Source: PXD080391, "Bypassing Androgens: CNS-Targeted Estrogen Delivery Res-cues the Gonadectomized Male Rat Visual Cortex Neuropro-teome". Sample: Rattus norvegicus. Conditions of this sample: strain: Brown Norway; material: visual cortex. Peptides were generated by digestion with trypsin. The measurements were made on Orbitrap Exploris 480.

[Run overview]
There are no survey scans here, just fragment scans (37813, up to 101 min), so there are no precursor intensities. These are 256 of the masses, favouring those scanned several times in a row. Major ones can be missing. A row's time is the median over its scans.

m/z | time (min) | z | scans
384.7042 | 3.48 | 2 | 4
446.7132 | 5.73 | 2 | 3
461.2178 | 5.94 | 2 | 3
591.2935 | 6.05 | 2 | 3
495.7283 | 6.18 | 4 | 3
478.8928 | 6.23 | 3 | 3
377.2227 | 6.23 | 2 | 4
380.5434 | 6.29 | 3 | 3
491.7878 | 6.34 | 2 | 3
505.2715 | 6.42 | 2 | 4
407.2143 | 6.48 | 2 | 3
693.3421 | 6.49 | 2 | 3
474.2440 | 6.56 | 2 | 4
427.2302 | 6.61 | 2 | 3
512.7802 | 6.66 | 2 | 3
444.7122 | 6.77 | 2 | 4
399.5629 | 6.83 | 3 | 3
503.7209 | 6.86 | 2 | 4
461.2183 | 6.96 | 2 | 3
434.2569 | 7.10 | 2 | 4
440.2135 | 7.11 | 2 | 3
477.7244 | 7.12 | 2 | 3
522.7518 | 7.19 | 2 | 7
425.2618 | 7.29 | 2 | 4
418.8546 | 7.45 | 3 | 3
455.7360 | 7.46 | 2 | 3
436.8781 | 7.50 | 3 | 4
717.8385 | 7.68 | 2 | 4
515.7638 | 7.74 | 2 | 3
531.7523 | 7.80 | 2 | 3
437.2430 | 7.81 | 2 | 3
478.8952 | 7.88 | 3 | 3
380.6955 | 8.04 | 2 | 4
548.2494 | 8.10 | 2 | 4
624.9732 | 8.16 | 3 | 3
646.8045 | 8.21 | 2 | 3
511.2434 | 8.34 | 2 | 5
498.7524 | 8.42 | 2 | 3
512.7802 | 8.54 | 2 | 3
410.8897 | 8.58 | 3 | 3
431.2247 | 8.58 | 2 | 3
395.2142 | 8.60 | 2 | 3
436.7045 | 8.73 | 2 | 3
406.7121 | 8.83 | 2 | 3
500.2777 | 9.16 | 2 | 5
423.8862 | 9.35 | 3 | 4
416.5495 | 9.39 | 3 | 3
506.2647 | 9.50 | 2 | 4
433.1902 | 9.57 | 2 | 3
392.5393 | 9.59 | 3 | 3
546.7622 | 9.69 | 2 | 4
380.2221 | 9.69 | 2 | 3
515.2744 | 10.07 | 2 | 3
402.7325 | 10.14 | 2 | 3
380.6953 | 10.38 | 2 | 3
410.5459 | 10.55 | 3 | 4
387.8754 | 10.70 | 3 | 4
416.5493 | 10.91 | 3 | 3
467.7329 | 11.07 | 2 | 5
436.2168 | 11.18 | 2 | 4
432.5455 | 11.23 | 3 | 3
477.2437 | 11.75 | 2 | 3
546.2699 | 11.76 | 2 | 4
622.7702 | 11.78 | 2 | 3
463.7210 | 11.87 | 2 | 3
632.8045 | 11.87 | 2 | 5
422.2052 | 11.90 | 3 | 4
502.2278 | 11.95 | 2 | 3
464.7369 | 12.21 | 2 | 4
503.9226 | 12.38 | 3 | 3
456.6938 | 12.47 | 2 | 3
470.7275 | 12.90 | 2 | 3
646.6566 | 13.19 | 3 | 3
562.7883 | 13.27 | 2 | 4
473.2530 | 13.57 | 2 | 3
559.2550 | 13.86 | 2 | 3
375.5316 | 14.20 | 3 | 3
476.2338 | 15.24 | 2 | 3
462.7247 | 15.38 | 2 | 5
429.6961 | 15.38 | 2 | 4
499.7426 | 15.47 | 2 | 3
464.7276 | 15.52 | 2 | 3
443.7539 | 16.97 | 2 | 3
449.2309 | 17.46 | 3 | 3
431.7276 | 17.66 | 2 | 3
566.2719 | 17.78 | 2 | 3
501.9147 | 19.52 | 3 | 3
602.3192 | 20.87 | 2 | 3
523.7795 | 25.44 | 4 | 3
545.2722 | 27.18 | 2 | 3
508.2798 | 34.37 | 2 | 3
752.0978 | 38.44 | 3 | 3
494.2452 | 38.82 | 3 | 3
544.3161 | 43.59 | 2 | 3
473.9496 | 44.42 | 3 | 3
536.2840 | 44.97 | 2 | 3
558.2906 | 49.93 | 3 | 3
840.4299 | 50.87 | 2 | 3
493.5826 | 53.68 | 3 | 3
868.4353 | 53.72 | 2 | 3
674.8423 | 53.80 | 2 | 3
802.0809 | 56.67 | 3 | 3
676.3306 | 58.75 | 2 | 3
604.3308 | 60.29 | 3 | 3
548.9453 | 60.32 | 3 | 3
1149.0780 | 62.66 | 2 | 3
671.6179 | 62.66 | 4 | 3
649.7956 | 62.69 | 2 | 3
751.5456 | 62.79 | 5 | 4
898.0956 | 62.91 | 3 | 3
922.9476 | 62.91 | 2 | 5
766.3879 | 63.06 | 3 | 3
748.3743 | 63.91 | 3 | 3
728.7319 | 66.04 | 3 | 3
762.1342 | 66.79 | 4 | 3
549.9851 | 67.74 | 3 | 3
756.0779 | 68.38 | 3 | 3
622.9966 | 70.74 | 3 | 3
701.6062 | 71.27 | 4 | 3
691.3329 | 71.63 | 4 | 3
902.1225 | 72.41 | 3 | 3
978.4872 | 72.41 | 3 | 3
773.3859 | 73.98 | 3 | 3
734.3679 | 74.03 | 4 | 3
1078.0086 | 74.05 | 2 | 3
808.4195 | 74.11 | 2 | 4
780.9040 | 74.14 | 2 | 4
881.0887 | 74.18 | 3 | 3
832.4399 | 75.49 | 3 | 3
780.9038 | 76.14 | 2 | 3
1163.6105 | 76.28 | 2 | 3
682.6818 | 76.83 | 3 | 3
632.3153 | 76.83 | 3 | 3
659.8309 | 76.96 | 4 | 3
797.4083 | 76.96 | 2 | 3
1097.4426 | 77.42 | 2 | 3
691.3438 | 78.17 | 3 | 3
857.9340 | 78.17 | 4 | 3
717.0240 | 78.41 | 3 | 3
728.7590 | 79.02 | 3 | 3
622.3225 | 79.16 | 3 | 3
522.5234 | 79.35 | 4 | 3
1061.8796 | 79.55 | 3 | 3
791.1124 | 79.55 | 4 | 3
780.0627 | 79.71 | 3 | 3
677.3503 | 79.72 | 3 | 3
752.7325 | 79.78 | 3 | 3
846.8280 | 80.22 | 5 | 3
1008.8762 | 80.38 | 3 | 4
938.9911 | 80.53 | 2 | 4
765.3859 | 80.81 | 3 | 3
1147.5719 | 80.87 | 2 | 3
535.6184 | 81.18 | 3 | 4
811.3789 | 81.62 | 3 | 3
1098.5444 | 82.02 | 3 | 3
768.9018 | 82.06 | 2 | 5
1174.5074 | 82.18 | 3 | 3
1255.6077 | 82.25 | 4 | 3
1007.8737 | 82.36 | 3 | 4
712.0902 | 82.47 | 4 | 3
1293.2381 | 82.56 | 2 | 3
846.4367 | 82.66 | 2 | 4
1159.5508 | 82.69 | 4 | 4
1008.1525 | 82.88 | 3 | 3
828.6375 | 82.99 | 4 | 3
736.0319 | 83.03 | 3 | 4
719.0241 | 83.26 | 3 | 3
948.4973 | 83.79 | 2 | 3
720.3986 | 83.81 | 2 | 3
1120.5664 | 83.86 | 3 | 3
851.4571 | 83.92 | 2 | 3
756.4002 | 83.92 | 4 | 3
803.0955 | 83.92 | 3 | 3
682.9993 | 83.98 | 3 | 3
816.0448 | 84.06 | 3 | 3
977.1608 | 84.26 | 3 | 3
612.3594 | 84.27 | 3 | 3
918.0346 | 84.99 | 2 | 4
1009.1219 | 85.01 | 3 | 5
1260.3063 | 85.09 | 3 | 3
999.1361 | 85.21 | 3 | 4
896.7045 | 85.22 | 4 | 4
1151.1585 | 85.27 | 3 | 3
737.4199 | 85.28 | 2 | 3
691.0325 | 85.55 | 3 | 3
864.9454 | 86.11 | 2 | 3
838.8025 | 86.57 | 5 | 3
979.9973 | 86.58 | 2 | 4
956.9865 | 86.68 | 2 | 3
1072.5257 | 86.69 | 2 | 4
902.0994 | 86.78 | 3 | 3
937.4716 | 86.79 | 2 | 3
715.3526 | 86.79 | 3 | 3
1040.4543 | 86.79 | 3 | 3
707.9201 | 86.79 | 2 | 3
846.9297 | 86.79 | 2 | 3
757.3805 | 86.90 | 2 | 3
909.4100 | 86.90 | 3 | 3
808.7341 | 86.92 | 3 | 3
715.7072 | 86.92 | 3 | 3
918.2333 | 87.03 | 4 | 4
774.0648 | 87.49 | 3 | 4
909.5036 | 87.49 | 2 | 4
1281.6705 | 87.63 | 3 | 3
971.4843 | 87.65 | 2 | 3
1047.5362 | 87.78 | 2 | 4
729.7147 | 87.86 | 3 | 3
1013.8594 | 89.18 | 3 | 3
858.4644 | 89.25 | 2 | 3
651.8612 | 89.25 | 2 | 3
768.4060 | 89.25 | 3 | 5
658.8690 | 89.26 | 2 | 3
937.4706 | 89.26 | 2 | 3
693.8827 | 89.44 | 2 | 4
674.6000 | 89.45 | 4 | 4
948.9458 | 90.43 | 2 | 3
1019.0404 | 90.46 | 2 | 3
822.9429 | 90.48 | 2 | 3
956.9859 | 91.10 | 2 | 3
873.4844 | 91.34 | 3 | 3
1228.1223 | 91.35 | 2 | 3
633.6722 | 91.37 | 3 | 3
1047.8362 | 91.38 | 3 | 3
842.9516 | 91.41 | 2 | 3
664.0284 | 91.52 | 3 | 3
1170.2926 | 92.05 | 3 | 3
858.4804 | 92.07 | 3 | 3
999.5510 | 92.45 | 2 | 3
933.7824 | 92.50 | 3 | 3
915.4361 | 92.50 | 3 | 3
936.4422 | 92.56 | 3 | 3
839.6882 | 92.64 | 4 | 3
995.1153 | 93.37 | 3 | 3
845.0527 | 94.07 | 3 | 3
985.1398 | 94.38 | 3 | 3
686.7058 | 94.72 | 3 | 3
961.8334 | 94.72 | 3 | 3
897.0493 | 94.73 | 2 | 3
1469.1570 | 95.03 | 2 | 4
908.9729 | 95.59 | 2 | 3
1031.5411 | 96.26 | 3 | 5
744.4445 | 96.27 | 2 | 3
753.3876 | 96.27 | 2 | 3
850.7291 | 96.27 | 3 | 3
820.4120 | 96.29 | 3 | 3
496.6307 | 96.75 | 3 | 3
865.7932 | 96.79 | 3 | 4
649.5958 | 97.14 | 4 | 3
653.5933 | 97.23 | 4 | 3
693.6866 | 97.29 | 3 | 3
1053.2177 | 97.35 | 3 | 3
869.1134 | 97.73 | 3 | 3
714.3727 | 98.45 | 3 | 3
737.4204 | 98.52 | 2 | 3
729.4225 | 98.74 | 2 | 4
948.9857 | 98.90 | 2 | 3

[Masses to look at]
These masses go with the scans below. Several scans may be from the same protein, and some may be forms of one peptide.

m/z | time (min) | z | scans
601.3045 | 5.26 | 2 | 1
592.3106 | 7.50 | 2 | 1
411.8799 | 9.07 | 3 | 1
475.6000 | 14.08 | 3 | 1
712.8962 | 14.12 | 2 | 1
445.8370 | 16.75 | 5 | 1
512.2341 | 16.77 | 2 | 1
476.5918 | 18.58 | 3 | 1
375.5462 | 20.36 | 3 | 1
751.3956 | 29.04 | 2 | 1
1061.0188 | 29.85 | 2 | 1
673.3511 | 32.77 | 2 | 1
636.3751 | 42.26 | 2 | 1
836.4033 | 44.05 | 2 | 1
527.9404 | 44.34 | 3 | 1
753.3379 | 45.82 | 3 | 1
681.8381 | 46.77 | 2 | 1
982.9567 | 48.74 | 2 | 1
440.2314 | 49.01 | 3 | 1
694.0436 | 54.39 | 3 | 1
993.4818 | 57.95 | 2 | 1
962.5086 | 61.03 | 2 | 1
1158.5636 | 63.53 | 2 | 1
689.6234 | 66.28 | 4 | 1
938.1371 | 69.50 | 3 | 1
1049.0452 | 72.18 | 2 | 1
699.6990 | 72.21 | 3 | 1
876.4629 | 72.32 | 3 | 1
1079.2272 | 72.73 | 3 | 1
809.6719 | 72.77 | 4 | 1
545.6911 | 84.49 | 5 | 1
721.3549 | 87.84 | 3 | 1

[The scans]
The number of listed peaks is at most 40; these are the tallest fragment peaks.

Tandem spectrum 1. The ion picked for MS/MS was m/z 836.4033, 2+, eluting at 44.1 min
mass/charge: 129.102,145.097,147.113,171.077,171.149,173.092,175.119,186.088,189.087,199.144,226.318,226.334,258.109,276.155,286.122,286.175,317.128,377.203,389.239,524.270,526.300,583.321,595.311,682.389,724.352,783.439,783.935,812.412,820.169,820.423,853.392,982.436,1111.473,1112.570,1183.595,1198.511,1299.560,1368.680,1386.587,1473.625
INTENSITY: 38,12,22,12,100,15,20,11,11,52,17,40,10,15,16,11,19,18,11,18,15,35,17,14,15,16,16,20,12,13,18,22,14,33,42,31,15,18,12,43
Best hit: ATMGQAEEATVGHIEK
Certainty: 0.99
Also possible: -
Fragment ions:
y1-H2O 129.102
a2 145.097
y1 147.113
b2 173.092
y2 276.155
b3-H2O 286.122
int(MGQ) 317.128
y3 389.239
y4 526.300
y5 583.321
y6 682.389
y7 783.439
y11 1183.595
y13 1368.680
Probable second peptide in the scan: VVSSTSEEEEAFTEK, 2+, precursor 836.38. Ions: b2 199.144, b3 286.175, y3 377.203, y4 524.270, y5 595.311, y6 724.352, y7 853.392, y8 982.436, y9 1111.473, y10 1198.511, y11 1299.560, y12 1386.587, y13 1473.625

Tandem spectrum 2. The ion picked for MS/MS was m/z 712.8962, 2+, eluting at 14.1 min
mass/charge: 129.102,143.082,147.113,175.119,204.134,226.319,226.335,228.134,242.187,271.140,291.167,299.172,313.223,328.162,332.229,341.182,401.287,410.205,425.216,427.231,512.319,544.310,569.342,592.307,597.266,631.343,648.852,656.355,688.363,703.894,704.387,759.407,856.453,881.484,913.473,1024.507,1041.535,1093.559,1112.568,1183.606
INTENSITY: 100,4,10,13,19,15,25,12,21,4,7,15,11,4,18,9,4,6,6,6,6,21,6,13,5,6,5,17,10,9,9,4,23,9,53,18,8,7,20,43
Best hit: LKAAQGPAGSPDKGK
Certainty: 0.99
Also possible: -
Fragment ions:
y1-H2O 129.102
int(AA) 143.082
y1 147.113
y2 204.134
b2 242.187
int(AAQ) 271.140
b3 313.223
int(AAQG) 328.162
y3 332.229
int(PDK) 341.182
int(PAGSP) 410.205
b5 512.319
y5 544.310
b6 569.342
y13++ 592.307
y6 631.343
y14++ 656.355
y7 688.363
prec-H2O++ 703.894
prec-NH3++ 704.387
y8 759.407
y9 856.453
b10 881.484
y10 913.473
y11-NH3 1024.507
y11 1041.535
b12 1093.559
y12 1112.568
y13 1183.606

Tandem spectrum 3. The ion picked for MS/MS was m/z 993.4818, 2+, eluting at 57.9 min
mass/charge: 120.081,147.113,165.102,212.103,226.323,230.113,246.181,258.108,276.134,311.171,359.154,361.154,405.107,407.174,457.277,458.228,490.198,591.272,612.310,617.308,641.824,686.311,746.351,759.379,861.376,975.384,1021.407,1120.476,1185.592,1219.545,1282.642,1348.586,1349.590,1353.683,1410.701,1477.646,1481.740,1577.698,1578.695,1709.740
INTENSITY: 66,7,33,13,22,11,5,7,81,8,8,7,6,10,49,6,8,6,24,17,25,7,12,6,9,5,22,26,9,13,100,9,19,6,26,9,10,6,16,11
Best hit: STGASTAGAPPSELFPGPGER
Certainty: 0.90
Also possible: -
Fragment ions:
imm F 120.081
int(GPG) 212.103
int(TGA) 230.113
y6 612.310
y12++ 641.824
b9-H2O 686.311
y7 759.379
y11 1185.592
y12 1282.642
y13 1353.683
y14 1410.701
y15 1481.740
Probable second peptide in the scan: FQMTQEVVC(+57.02)DEC(+57.02)PNVK, 2+, precursor 992.43. Ions: y1 147.113, y2 246.181, b2 276.134, b3 407.174, y4 457.277, y5 617.308, y6 746.351, y7 861.376, y8 1021.407, y9 1120.476, y10 1219.545, y11 1348.586, y13 1577.698

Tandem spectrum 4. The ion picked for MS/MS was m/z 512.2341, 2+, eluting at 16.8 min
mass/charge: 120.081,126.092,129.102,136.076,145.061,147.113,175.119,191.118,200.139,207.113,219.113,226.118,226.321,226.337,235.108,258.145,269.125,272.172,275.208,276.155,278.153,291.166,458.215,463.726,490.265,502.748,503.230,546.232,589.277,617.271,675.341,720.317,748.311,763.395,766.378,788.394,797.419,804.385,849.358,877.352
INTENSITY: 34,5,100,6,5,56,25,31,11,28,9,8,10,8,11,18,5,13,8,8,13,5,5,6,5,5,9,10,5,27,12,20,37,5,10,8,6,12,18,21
Best hit: ERMEAMEK
Certainty: 0.99
Also possible: -
Fragment ions:
y1-H2O 129.102
y1 147.113
y2-H2O 258.145
b2-NH3 269.125
y2 276.155
prec-H2O++ 503.230
b4 546.232
a5 589.277
b5 617.271
a6 720.317
b6 748.311
a7 849.358
b7 877.352

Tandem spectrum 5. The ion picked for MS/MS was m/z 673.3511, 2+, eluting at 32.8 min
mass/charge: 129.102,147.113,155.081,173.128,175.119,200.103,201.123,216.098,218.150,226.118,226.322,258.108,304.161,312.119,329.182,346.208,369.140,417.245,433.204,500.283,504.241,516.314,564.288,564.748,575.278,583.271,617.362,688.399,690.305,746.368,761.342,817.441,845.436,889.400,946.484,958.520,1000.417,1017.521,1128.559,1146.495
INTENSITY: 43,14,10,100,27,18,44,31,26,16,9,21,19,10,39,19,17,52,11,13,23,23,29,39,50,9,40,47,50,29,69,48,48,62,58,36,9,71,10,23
Best hit: LSQAEEATVAQAK
Certainty: 0.99
Also possible: -
Fragment ions:
y1-H2O 129.102
y1 147.113
a2 173.128
int(QA) 200.103
b2 201.123
int(SQ) 216.098
y2 218.150
b3 329.182
y3 346.208
y4 417.245
y5 516.314
y11-H2O++ 564.288
y6 617.362
y7 688.399
y8 817.441
y9 946.484
y10 1017.521
b11 1128.559
Probable second peptide in the scan: SLQEQADAAEER, 2+, precursor 673.81. Ions: y1 175.119, y2 304.161, y3 433.204, y4 504.241, y5 575.278, y6 690.305, y7 761.342, y8 889.400, y10 1146.495

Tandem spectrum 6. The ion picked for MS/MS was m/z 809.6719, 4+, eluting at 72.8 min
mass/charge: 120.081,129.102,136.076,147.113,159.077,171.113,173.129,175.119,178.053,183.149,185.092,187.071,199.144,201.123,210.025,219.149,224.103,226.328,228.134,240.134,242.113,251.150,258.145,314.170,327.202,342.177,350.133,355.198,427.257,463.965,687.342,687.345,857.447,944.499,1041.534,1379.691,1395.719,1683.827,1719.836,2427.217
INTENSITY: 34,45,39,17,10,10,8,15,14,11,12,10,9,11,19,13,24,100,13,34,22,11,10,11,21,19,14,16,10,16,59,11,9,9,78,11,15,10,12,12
Best hit: LNNLSPASHLASSSPPPGLPSGLPSGLPSGSPSR
Certainty: 0.60
Also possible: -
Fragment ions:
y1 175.119
int(PSG-H2O) 224.103
b2 228.134
int(SGL-H2O) 240.134
int(PSG) 242.113
int(SGL) 258.145
b3 342.177
int(GLPS) 355.198
y7 687.342
y9 857.447
y11 1041.534
b14 1379.691
y15 1395.719

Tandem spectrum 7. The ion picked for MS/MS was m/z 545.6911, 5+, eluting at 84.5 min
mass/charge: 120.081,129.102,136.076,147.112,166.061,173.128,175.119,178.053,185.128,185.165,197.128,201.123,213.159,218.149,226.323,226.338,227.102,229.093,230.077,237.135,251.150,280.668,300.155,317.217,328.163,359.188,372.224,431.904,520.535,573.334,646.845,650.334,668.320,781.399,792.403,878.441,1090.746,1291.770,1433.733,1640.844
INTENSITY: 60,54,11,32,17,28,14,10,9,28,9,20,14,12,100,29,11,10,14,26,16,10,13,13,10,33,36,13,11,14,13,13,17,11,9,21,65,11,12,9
Best hit: VHITHEVSSLDTLHALIAHMFPQK
Certainty: 0.90
Also possible: -
Fragment ions:
imm F 120.081
y1-H2O 129.102
y1 147.112
b2 237.135
b6++ 359.188
y3 372.224
y11++ 646.845
y5 650.334
y21+++ 792.403
b15 1640.844

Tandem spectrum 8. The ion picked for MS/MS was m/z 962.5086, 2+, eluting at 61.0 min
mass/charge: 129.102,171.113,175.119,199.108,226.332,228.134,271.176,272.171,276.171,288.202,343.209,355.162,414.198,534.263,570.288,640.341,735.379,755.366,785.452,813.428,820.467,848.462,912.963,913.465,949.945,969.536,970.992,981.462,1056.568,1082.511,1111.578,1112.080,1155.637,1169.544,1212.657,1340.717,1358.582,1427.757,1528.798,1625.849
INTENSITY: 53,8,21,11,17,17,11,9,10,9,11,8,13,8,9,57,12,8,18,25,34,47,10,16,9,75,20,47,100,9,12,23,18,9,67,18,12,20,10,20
Best hit: LGGAPTSQGVSPSPSAILER
Certainty: 0.98
Also possible: -
Fragment ions:
b2 171.113
y1 175.119
int(PT) 199.108
b3 228.134
int(PTSQ) 414.198
int(PTSQGV) 570.288
y7 785.452
y16++ 813.428
y9 969.536
y10 1056.568
y11 1155.637
y12 1212.657
y13 1340.717
y14 1427.757
y15 1528.798
y16 1625.849

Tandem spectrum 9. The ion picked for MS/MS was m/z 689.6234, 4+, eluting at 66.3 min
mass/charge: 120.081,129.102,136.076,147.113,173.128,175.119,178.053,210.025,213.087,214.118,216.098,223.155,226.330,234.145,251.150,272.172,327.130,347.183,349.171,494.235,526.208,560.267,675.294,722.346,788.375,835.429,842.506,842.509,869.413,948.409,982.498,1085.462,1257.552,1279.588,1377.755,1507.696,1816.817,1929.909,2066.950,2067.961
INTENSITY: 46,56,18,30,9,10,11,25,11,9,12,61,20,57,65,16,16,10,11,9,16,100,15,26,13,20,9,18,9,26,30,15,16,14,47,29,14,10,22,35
Best hit: ETVLSQAEEVKLSQIEEPAISQAKK
Certainty: 0.60
Also possible: -
Fragment ions:
y1-H2O 129.102
y1 147.113
b2-H2O 213.087
y8 842.509
Probable second peptide in the scan: HLNEIDLFHC(+57.02)IDPNDSK, 3+, precursor 689.66. Ions: y2 234.145, b2 251.150, y3 349.171, b4 494.235, y5 560.267, y6 675.294, b6 722.346, y7 788.375, b7 835.429, y8 948.409, b8 982.498, y9 1085.462, b10 1279.588, b12 1507.696, y15 1816.817, y16 1929.909

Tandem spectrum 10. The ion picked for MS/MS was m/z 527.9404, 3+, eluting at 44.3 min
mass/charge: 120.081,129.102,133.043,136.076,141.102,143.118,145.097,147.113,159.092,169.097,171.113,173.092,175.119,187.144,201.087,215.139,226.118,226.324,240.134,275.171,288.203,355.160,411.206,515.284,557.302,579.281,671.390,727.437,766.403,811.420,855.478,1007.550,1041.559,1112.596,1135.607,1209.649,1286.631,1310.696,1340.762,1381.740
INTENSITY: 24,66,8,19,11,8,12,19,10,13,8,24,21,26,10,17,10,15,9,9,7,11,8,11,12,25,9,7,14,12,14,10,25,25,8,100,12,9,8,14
Best hit: EAATPAWGLEQRPR
Certainty: 0.99
Also possible: -
Fragment ions:
imm W 159.092
a2 173.092
y1 175.119
b2 201.087
b4-H2O 355.160
y7 855.478
y8 1041.559
y9 1112.596
y10 1209.649
y11 1310.696
y12 1381.740

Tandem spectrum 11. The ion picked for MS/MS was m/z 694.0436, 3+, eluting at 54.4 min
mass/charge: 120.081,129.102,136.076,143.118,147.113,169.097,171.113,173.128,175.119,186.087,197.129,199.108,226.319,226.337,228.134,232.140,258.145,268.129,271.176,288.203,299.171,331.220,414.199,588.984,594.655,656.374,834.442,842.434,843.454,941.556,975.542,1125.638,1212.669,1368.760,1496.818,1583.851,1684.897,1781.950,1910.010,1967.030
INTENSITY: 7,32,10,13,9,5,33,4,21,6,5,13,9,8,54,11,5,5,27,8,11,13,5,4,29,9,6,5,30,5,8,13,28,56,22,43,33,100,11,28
Against scan 8, the neutral mass is about 156.11 Da heavier. The peaks in common include scan 8's b2, b3 and y1. Shifted by that mass: scan 8's y7 to 941.556 (y8 here), y9 to 1125.638 (y10 here), y10 to 1212.669 (y11 here), y12 to 1368.760 (y13 here), y13 to 1496.818 (y14 here).
Best hit: LGGAPTSQGVSPSPSAILERR
Certainty: 0.99
Also possible: -
Fragment ions:
a2 143.118
int(AP) 169.097
b2 171.113
y1 175.119
int(QG) 186.087
int(PT) 199.108
b3 228.134
a4 271.176
b4 299.171
y2 331.220
int(PTSQ) 414.199
y12++ 656.374
y16-NH3++ 834.442
y8 941.556
y10 1125.638
y11 1212.669
y13 1368.760
y14 1496.818
y15 1583.851
y16 1684.897
y17 1781.950
y19 1910.010
y20 1967.030

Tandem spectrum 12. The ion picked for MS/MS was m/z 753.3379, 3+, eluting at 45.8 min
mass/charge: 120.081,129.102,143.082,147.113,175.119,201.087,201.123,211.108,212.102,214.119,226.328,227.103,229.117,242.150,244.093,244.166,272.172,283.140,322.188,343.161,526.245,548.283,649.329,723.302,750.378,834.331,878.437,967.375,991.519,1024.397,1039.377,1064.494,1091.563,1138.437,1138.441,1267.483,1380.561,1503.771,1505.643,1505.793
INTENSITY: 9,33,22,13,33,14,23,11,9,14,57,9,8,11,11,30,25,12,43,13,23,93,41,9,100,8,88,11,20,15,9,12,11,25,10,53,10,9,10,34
Best hit: EVNQHDEDGNELQTTPEFR
Certainty: 0.99
Also possible: -
Fragment ions:
imm F 120.081
y1 175.119
a2 201.123
b2-H2O 211.108
int(VN) 214.119
int(PE) 227.103
b2 229.117
int(LQ) 242.150
int(NE) 244.093
y2 322.188
b3 343.161
y4 548.283
y5 649.329
b6 723.302
y6 750.378
b7-H2O 834.331
y7 878.437
b8 967.375
y8 991.519
b9 1024.397
b10 1138.441
b11 1267.483
b12 1380.561

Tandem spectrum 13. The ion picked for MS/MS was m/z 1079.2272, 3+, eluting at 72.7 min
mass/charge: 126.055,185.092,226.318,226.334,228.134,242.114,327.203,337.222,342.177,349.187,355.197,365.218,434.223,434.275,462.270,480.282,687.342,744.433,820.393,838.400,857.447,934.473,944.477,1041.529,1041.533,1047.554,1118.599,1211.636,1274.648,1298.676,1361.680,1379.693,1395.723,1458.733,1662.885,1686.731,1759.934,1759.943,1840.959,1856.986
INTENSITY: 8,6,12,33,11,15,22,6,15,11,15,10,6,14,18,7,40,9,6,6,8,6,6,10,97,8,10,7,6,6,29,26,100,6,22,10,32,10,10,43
Best hit: LNNLSPASHLASSSPPPGLPSGLPSGLPSGSPSR
Certainty: 0.90
Also possible: -
Fragment ions:
int(SP) 185.092
b2 228.134
int(PSG) 242.114
b3 342.177
int(PPPG) 349.187
int(GLPS) 355.197
int(PPGL) 365.218
int(PPPGL) 462.270
y7 687.342
y9 857.447
b9 934.473
y10 944.477
y11 1041.533
b10 1047.554
b11 1118.599
y13 1211.636
b13-H2O 1274.648
y14 1298.676
b14-H2O 1361.680
b14 1379.693
y15 1395.723
b15-H2O 1458.733
y18 1662.885
y19 1759.934
b19 1840.959
y20 1856.986

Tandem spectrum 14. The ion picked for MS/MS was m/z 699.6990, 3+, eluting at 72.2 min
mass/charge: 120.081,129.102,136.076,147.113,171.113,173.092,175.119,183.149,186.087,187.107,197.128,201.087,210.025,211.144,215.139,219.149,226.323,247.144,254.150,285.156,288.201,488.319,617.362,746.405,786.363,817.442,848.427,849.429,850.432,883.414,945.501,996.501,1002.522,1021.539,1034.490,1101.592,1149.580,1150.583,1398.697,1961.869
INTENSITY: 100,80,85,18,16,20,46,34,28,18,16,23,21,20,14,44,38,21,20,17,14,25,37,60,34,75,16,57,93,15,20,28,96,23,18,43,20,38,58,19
Best hit: ATVGQAEEPIVGQAEETVLR
Certainty: 0.99
Also possible: -
Fragment ions:
b2 173.092
y1 175.119
b3-H2O 254.150
int(VGQ) 285.156
y2 288.201
y4 488.319
y5 617.362
y6 746.405
b8 786.363
y7 817.442
b9 883.414
y8 945.501
b10 996.501
y9 1002.522
y10 1101.592

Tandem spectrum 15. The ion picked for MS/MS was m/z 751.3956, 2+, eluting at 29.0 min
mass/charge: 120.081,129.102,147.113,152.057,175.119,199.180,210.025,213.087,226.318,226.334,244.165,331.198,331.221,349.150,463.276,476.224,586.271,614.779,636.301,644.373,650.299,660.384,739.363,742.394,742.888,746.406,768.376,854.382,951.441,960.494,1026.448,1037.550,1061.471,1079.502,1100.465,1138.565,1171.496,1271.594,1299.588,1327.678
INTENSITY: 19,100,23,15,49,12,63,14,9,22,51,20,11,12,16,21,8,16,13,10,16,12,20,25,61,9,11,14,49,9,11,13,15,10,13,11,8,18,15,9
Best hit: FSNVGLVHTSERR
Certainty: 0.90
Also possible: -
Fragment ions:
imm F 120.081
y1 175.119
y2 331.221
b3 349.150
prec-H2O++ 742.394
prec-NH3++ 742.888
y6-NH3 768.376
y9-NH3 1037.550
b12 1327.678
Probable second peptide in the scan: KAEGEREGEGGAGAPDSSSFSPK, 3+, precursor 750.68. Ions: y1 147.113, y2 244.165, y3 331.198, y7 739.363, y9 951.441, y11 1079.502, b14 1299.588

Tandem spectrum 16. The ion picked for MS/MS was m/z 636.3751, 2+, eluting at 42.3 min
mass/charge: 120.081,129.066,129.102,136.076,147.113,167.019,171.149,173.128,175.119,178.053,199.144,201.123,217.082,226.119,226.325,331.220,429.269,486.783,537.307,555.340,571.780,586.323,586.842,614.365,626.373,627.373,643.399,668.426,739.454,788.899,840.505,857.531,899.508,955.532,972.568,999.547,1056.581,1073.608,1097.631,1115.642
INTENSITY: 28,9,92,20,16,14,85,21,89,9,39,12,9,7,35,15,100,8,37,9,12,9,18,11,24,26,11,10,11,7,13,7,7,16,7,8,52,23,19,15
Best hit: VVTDTLAQIRR
Certainty: 0.99
Also possible: -
Fragment ions:
a2 171.149
int(VT-CO) 173.128
y1 175.119
b2 199.144
int(VT) 201.123
int(TD) 217.082
y2 331.220
y7++ 429.269
y8++ 486.783
y9++ 537.307
y4-NH3 555.340
y10++ 586.842
y5-NH3 626.373
prec-H2O++ 627.373
y5 643.399
y6-NH3 739.454
y7-NH3 840.505
y7 857.531
y8-NH3 955.532
y8 972.568
y9-NH3 1056.581
y9 1073.608
b10 1097.631

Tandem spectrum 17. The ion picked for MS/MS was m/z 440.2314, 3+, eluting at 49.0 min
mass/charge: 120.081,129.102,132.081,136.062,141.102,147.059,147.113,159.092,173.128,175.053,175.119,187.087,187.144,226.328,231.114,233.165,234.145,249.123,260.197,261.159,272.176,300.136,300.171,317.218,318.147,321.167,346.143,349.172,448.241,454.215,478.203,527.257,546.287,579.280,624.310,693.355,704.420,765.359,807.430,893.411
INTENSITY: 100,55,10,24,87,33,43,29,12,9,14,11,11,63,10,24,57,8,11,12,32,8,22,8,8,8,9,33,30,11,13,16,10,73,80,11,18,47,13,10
Best hit: LFFTSVPGGHEK
Certainty: 0.90
Also possible: -
Fragment ions:
imm F 120.081
y1-H2O 129.102
y1 147.113
a2 233.165
b2 261.159
int(PGGHE) 478.203
y5 527.257
y6 624.310

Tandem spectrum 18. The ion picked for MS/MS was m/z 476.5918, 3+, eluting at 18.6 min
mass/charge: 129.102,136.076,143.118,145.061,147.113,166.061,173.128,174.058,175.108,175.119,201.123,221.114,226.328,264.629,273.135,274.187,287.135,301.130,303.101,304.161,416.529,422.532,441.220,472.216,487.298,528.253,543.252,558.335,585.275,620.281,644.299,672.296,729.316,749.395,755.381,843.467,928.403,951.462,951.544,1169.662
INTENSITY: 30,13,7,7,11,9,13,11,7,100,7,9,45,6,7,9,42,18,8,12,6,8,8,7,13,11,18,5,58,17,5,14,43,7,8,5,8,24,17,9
Best hit: SGNPTKGLDAPSKR
Certainty: 0.90
Also possible: -
Fragment ions:
b2 145.061
y1 175.119
y4 487.298
y5 558.335
y8 843.467
y11 1169.662

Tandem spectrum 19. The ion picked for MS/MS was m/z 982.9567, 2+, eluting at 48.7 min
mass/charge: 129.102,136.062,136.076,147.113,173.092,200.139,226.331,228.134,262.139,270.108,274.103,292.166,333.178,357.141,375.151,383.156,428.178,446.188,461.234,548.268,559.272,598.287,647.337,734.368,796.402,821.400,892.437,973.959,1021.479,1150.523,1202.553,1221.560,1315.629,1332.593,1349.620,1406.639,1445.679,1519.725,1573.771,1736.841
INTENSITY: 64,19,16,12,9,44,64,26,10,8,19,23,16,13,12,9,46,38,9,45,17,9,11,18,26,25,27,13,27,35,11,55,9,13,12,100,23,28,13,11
Best hit: SGETALGQAEEASSVSQADK
Certainty: 0.99
Also possible: -
Fragment ions:
y1-H2O 129.102
y1 147.113
int(TA) 173.092
y2 262.139
b3 274.103
y3 333.178
b4-H2O 357.141
b4 375.151
b5-H2O 428.178
b5 446.188
y4 461.234
y5 548.268
b6 559.272
b7-H2O 598.287
y6 647.337
y7 734.368
y8 821.400
y9 892.437
prec-H2O++ 973.959
y10 1021.479
y11 1150.523
y12 1221.560
y13-NH3 1332.593
y13 1349.620
y14 1406.639
y15 1519.725

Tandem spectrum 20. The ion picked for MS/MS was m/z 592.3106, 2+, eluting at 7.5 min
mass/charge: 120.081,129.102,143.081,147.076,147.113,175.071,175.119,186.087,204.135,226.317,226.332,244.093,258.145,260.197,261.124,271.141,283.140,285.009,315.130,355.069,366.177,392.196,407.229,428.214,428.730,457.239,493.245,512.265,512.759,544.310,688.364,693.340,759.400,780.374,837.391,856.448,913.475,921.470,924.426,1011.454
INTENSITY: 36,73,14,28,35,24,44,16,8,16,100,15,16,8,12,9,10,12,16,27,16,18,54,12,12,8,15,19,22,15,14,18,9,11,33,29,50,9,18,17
Compared with scan 2, the neutral mass is about 241.17 Da lighter. Shared peaks include that scan's y1, y2, y5, y7, y8, y9 and y10. Shifted by that mass: scan 2's b5 to 271.141 (b3 here).
Best hit: AAQGPAGSPDKGK
Certainty: 0.90
Also possible: -
Fragment ions:
y1-H2O 129.102
b2 143.081
y1 147.113
y2 204.135
b3 271.141
int(QGP) 283.140
int(SPDK) 428.214
y9++ 428.730
y10++ 457.239
y11-H2O++ 512.265
y11-NH3++ 512.759
y5 544.310
y7 688.364
y8 759.400
y9 856.448
y10 913.475

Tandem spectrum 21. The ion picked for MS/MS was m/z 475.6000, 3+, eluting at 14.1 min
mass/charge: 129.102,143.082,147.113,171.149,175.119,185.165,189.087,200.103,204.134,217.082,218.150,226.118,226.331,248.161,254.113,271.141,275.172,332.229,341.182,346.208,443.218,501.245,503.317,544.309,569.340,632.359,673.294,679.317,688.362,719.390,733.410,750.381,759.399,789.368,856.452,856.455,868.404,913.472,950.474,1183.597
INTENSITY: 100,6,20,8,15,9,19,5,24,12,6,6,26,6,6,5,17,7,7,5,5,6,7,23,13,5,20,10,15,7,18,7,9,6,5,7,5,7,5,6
Same neutral mass as scan 2, at another charge and at about the same time. Recurring here: that scan's y2, y3, y5, y7, y8, y9, y10 and y13.
Best hit: LKAAQGPAGSPDKGK
Certainty: 0.99
Also possible: -
Fragment ions:
y1-H2O 129.102
y1 147.113
y2 204.134
int(GPA) 226.118
int(AAQ) 271.141
y3 332.229
int(PDK) 341.182
y5 544.309
b6 569.340
y7 688.362
y8 759.399
y9 856.452
y10 913.472
y13 1183.597

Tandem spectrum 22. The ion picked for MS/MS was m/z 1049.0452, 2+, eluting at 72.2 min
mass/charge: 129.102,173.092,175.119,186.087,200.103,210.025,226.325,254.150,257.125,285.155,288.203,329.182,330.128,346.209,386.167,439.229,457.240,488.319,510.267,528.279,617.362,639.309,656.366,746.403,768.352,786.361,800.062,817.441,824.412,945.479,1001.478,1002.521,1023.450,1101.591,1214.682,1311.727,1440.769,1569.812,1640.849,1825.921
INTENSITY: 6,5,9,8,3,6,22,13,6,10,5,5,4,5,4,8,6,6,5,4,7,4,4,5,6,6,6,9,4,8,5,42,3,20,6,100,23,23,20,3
The same neutral mass as scan 14, in a different charge state and at about the same time. Recurring here: that scan's y1, y2, y4, y5, y6, y7, y9 and y10.
Best hit: ATVGQAEEPIVGQAEETVLR
Certainty: 0.99
Also possible: -
Fragment ions:
b2 173.092
y1 175.119
int(GQ) 186.087
int(QA) 200.103
b3-H2O 254.150
int(GQA) 257.125
int(VGQ) 285.155
y2 288.203
b4 329.182
int(AEE) 330.128
int(GQAE) 386.167
b5-H2O 439.229
b5 457.240
y4 488.319
b6-H2O 510.267
b6 528.279
y5 617.362
b7-H2O 639.309
y12++ 656.366
y6 746.403
b8-H2O 768.352
b8 786.361
y7 817.441
y9 1002.521
y10 1101.591
y11 1214.682
y12 1311.727
y13 1440.769
y14 1569.812
y15 1640.849
y17 1825.921

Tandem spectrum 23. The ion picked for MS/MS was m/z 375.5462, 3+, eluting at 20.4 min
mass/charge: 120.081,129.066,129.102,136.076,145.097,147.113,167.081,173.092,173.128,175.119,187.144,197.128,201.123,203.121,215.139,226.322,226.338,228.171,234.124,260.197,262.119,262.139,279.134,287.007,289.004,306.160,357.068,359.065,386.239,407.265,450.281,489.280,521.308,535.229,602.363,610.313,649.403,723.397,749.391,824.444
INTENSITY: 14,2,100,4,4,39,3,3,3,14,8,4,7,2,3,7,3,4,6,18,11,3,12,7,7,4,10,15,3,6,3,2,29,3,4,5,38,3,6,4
Best hit: no peptide assigned

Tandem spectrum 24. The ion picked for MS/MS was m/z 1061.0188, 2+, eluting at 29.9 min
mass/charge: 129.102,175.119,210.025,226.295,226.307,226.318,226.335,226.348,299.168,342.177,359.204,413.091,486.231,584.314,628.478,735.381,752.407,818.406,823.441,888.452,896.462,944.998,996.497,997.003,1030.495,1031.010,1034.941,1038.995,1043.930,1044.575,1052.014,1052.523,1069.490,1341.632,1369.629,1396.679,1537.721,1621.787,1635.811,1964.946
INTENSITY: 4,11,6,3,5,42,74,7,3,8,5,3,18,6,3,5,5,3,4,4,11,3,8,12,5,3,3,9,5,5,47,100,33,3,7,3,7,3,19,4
Best hit: EAERPAAGTADTQAPAPQPSR
Certainty: 0.99
Also possible: -
Fragment ions:
y1 175.119
y3-NH3 342.177
y3 359.204
b4 486.231
y5 584.314
y7-NH3 735.381
y7 752.407
y17++ 818.406
y8 823.441
y18++ 896.462
y20++ 996.497
y20++ M+1 997.003
prec-H2O++ 1052.014
prec-H2O++ M+1 1052.523
b11 1069.490
a14 1341.632
b14 1369.629
y14 1396.679
b16 1537.721
y17 1635.811

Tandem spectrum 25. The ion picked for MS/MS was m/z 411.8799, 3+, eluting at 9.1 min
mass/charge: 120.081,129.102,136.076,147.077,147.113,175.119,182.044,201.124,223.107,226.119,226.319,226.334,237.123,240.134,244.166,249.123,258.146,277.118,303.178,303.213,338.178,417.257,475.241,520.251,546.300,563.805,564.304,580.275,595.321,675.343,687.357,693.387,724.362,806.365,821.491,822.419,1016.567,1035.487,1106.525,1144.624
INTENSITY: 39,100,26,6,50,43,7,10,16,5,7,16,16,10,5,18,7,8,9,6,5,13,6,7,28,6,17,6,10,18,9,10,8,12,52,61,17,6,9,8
Best hit: MRTPGSEKEAK
Certainty: 0.60
Also possible: -
Fragment ions:
y1-H2O 129.102
y1 147.113
y2-NH3 201.124

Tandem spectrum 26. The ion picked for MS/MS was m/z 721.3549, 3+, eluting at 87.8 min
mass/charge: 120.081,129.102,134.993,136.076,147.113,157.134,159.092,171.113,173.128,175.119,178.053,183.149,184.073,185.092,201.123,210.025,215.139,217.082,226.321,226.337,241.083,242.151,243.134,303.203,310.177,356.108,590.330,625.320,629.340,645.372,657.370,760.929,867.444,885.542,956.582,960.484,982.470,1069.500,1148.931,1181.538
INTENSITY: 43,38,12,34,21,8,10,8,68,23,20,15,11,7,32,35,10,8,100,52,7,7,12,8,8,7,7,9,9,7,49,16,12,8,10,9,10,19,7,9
Best hit: SLSTYSAAALQSDLEDSLYK
Certainty: 0.90
Also possible: -
Fragment ions:
y1-H2O 129.102
imm Y 136.076
y1 147.113
a2 173.128
b2 201.123
y2 310.177
y5 625.320
y7 867.444
y8 982.470
y9 1069.500

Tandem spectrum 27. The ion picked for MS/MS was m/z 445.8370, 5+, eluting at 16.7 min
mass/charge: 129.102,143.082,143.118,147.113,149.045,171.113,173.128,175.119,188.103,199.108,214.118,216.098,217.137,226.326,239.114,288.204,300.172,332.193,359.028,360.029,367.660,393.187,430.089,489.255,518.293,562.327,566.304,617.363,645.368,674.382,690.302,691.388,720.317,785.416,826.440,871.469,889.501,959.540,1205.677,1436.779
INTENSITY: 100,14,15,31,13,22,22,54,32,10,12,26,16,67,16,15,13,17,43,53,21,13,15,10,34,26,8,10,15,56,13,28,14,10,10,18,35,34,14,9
Best hit: THPGPTPTPDHKPPKAPHGQK
Certainty: 0.90
Also possible: -
Fragment ions:
y1-H2O 129.102
y1 147.113
b2 239.114
y3 332.193
b4 393.187
y5 566.304
y9 959.540
y13 1436.779

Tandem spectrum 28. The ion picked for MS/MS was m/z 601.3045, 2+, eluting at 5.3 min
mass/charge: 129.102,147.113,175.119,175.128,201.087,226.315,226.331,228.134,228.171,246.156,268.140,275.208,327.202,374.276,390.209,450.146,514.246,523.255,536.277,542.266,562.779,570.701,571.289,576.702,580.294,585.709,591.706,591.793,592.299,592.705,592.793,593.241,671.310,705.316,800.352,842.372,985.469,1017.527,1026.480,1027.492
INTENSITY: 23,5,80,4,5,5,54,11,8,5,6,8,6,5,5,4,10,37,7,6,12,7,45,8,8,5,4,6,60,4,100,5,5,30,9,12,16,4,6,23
Best hit: QRQEEEARR
Certainty: 0.95
Also possible: -
Fragment ions:
y1 175.119
int(EA) 201.087
b2-NH3 268.140
b8++ 514.246
b4 542.266
prec-H2O++ 592.299
prec-NH3++ 592.793
b5 671.310
b6 800.352
b8 1027.492

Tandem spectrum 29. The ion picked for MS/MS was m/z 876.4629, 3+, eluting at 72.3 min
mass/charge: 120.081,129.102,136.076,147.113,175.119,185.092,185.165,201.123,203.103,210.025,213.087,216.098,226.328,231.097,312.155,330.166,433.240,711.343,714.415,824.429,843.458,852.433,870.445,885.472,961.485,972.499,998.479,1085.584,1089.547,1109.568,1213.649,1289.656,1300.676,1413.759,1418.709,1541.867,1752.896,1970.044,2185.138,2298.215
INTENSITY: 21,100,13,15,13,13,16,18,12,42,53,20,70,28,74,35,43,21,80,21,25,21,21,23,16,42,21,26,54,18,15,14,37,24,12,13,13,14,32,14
Best hit: ETVLSQAEEVKLSQIEEPAISQAK
Certainty: 0.99
Also possible: -
Fragment ions:
y1-H2O 129.102
y1 147.113
y2-NH3 201.123
a2 203.103
b2-H2O 213.087
int(SQ) 216.098
b2 231.097
b3-H2O 312.155
b3 330.166
y4 433.240
y7 714.415
y8 843.458
y9 972.499
y10 1085.584
y11 1213.649
y12 1300.676
y13 1413.759
y14 1541.867
y18 1970.044
y20 2185.138
y21 2298.215

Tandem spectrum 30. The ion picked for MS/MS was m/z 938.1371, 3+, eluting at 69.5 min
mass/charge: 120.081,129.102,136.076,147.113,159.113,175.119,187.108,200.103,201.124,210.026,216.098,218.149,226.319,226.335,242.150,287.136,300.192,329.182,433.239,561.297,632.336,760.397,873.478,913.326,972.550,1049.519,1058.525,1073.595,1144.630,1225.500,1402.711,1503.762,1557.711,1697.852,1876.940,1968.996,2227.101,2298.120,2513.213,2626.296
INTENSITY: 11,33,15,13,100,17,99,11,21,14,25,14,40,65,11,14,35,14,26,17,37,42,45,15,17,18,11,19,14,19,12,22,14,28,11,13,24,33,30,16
Best hit: SVLSQAEEATVGHTEEATVIQAQSQAK
Certainty: 0.99
Also possible: -
Fragment ions:
y1-H2O 129.102
y1 147.113
a2 159.113
b2 187.108
int(QA) 200.103
y2-NH3 201.124
int(SQ) 216.098
y2 218.149
int(IQ) 242.150
int(SQA) 287.136
b3 300.192
y3-NH3 329.182
y4 433.239
y5 561.297
y6 632.336
y7 760.397
y8 873.478
y9 972.550
y20++ 1049.519
y10 1073.595
y11 1144.630
y13 1402.711
y14 1503.762
y16 1697.852
y19 1968.996
y21 2227.101
y22 2298.120
y24 2513.213
y25 2626.296

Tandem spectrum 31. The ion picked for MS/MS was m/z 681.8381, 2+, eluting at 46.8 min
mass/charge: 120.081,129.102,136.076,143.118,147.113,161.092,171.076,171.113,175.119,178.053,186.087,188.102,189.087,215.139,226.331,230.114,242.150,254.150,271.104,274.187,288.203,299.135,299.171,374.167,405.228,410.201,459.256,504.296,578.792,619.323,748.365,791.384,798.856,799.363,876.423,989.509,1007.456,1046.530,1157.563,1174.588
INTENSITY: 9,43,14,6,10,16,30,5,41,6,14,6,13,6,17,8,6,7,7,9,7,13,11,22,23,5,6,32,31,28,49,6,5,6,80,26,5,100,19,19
Best hit: STQGLQEDVMVR
Certainty: 0.99
Also possible: -
Fragment ions:
int(GL-CO) 143.118
a2 161.092
b2-H2O 171.076
int(GL) 171.113
y1 175.119
int(QG) 186.087
b2 189.087
int(TQ) 230.114
int(LQ) 242.150
y2 274.187
b3-H2O 299.135
int(QGL) 299.171
b4 374.167
y3 405.228
y4 504.296
y10-H2O++ 578.792
y5 619.323
y6 748.365
y7 876.423
y8 989.509
y9 1046.530
y10-NH3 1157.563
y10 1174.588

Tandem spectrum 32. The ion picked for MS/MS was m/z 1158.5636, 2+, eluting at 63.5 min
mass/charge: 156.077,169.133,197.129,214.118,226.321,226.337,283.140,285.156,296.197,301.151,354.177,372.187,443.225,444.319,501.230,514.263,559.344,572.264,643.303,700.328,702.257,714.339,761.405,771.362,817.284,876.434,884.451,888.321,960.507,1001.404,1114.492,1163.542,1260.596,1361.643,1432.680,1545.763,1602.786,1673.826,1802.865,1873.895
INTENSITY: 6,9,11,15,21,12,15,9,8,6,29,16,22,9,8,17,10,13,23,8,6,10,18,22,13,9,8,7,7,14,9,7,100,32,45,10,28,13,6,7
Best hit: AAAASAAEAGIATPGTEDSDDALLK
Certainty: 0.99
Also possible: -
Fragment ions:
b3 214.118
b4 285.156
int(AAAS) 301.151
b5-H2O 354.177
b5 372.187
b6 443.225
y4 444.319
b7 514.263
y5 559.344
b8 643.303
b9 714.339
y7 761.405
b10 771.362
y8 876.434
b11 884.451
y11 1163.542
y12 1260.596
y13 1361.643
y14 1432.680
y15 1545.763
y16 1602.786
y17 1673.826
y18 1802.865
y19 1873.895

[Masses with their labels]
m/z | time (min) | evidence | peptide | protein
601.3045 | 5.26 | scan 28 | QRQEEEARR | Psmd4
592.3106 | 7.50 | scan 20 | AAQGPAGSPDKGK | Srcin1
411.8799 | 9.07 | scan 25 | MRTPGSEKEAK (uncertain) | Akap5, if the peptide is right
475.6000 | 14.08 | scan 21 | LKAAQGPAGSPDKGK | Srcin1
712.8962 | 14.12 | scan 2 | LKAAQGPAGSPDKGK | Srcin1
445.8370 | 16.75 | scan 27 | THPGPTPTPDHKPPKAPHGQK | Srcin1
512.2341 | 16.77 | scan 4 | ERMEAMEK | Srcin1
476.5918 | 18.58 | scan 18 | SGNPTKGLDAPSKR | Srcin1
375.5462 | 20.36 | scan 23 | no label | -
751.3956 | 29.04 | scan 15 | FSNVGLVHTSERR | Srcin1
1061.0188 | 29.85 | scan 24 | EAERPAAGTADTQAPAPQPSR | Custos
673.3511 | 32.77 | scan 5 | LSQAEEATVAQAK | Akap5
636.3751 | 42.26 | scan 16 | VVTDTLAQIRR | Srcin1
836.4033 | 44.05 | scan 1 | ATMGQAEEATVGHIEK | Akap5
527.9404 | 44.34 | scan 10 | EAATPAWGLEQRPR | Custos
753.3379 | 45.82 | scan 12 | EVNQHDEDGNELQTTPEFR | Custos
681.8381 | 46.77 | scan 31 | STQGLQEDVMVR | a variant or close relative of Akap5
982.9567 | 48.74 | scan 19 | SGETALGQAEEASSVSQADK | Akap5
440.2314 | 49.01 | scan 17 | LFFTSVPGGHEK | Custos
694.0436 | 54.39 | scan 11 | LGGAPTSQGVSPSPSAILERR | Srcin1
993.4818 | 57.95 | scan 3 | STGASTAGAPPSELFPGPGER | Srcin1
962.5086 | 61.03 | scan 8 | LGGAPTSQGVSPSPSAILER | Srcin1
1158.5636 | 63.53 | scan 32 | AAAASAAEAGIATPGTEDSDDALLK | a variant or close relative of Psmd4
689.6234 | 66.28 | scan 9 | ETVLSQAEEVKLSQIEEPAISQAKK (uncertain) | Akap5, if the peptide is right
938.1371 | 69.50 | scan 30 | SVLSQAEEATVGHTEEATVIQAQSQAK | Akap5
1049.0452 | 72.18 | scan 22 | ATVGQAEEPIVGQAEETVLR | Akap5
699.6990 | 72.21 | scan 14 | ATVGQAEEPIVGQAEETVLR | Akap5
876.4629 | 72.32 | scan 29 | ETVLSQAEEVKLSQIEEPAISQAK | Akap5
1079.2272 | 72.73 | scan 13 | LNNLSPASHLASSSPPPGLPSGLPSGLPSGSPSR | Srcin1
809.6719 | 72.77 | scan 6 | LNNLSPASHLASSSPPPGLPSGLPSGLPSGSPSR (uncertain) | Srcin1, if the peptide is right
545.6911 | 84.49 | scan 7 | VHITHEVSSLDTLHALIAHMFPQK | Srcin1
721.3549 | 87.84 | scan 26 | SLSTYSAAALQSDLEDSLYK | Srcin1

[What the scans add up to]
- Scans 1, 5, 14, 19, 22, 29, 30 and 31: 7 peptides of A-kinase anchor protein 5 (Akap5, P24587) or of its close relatives. Scans 9 and 25 may belong here too.
- Scans 2, 3, 4, 7, 8, 11, 13, 15, 16, 18, 20, 21, 26 and 27: 13 peptides of SRC kinase signaling inhibitor 1 (Srcin1, Q9QXY2). These scans cover residues 78-90, 229-252, 329-362, 387-407, 469-488, 563-583, 601-608, 851-861, 921-934, 988-1008 and 1143-1157 of its 1197 residues. Scan 6 may belong here too.
- Scans 10, 12, 17 and 24: 4 peptides of Protein CUSTOS (Custos, Q5I034). These scans cover residues 29-63, 66-84 and 144-155 of its 277 residues.
- Scans 28 and 32: 2 peptides of 26S proteasome non-ATPase regulatory subunit 4 (Psmd4, A6K2U1) or of its close relatives.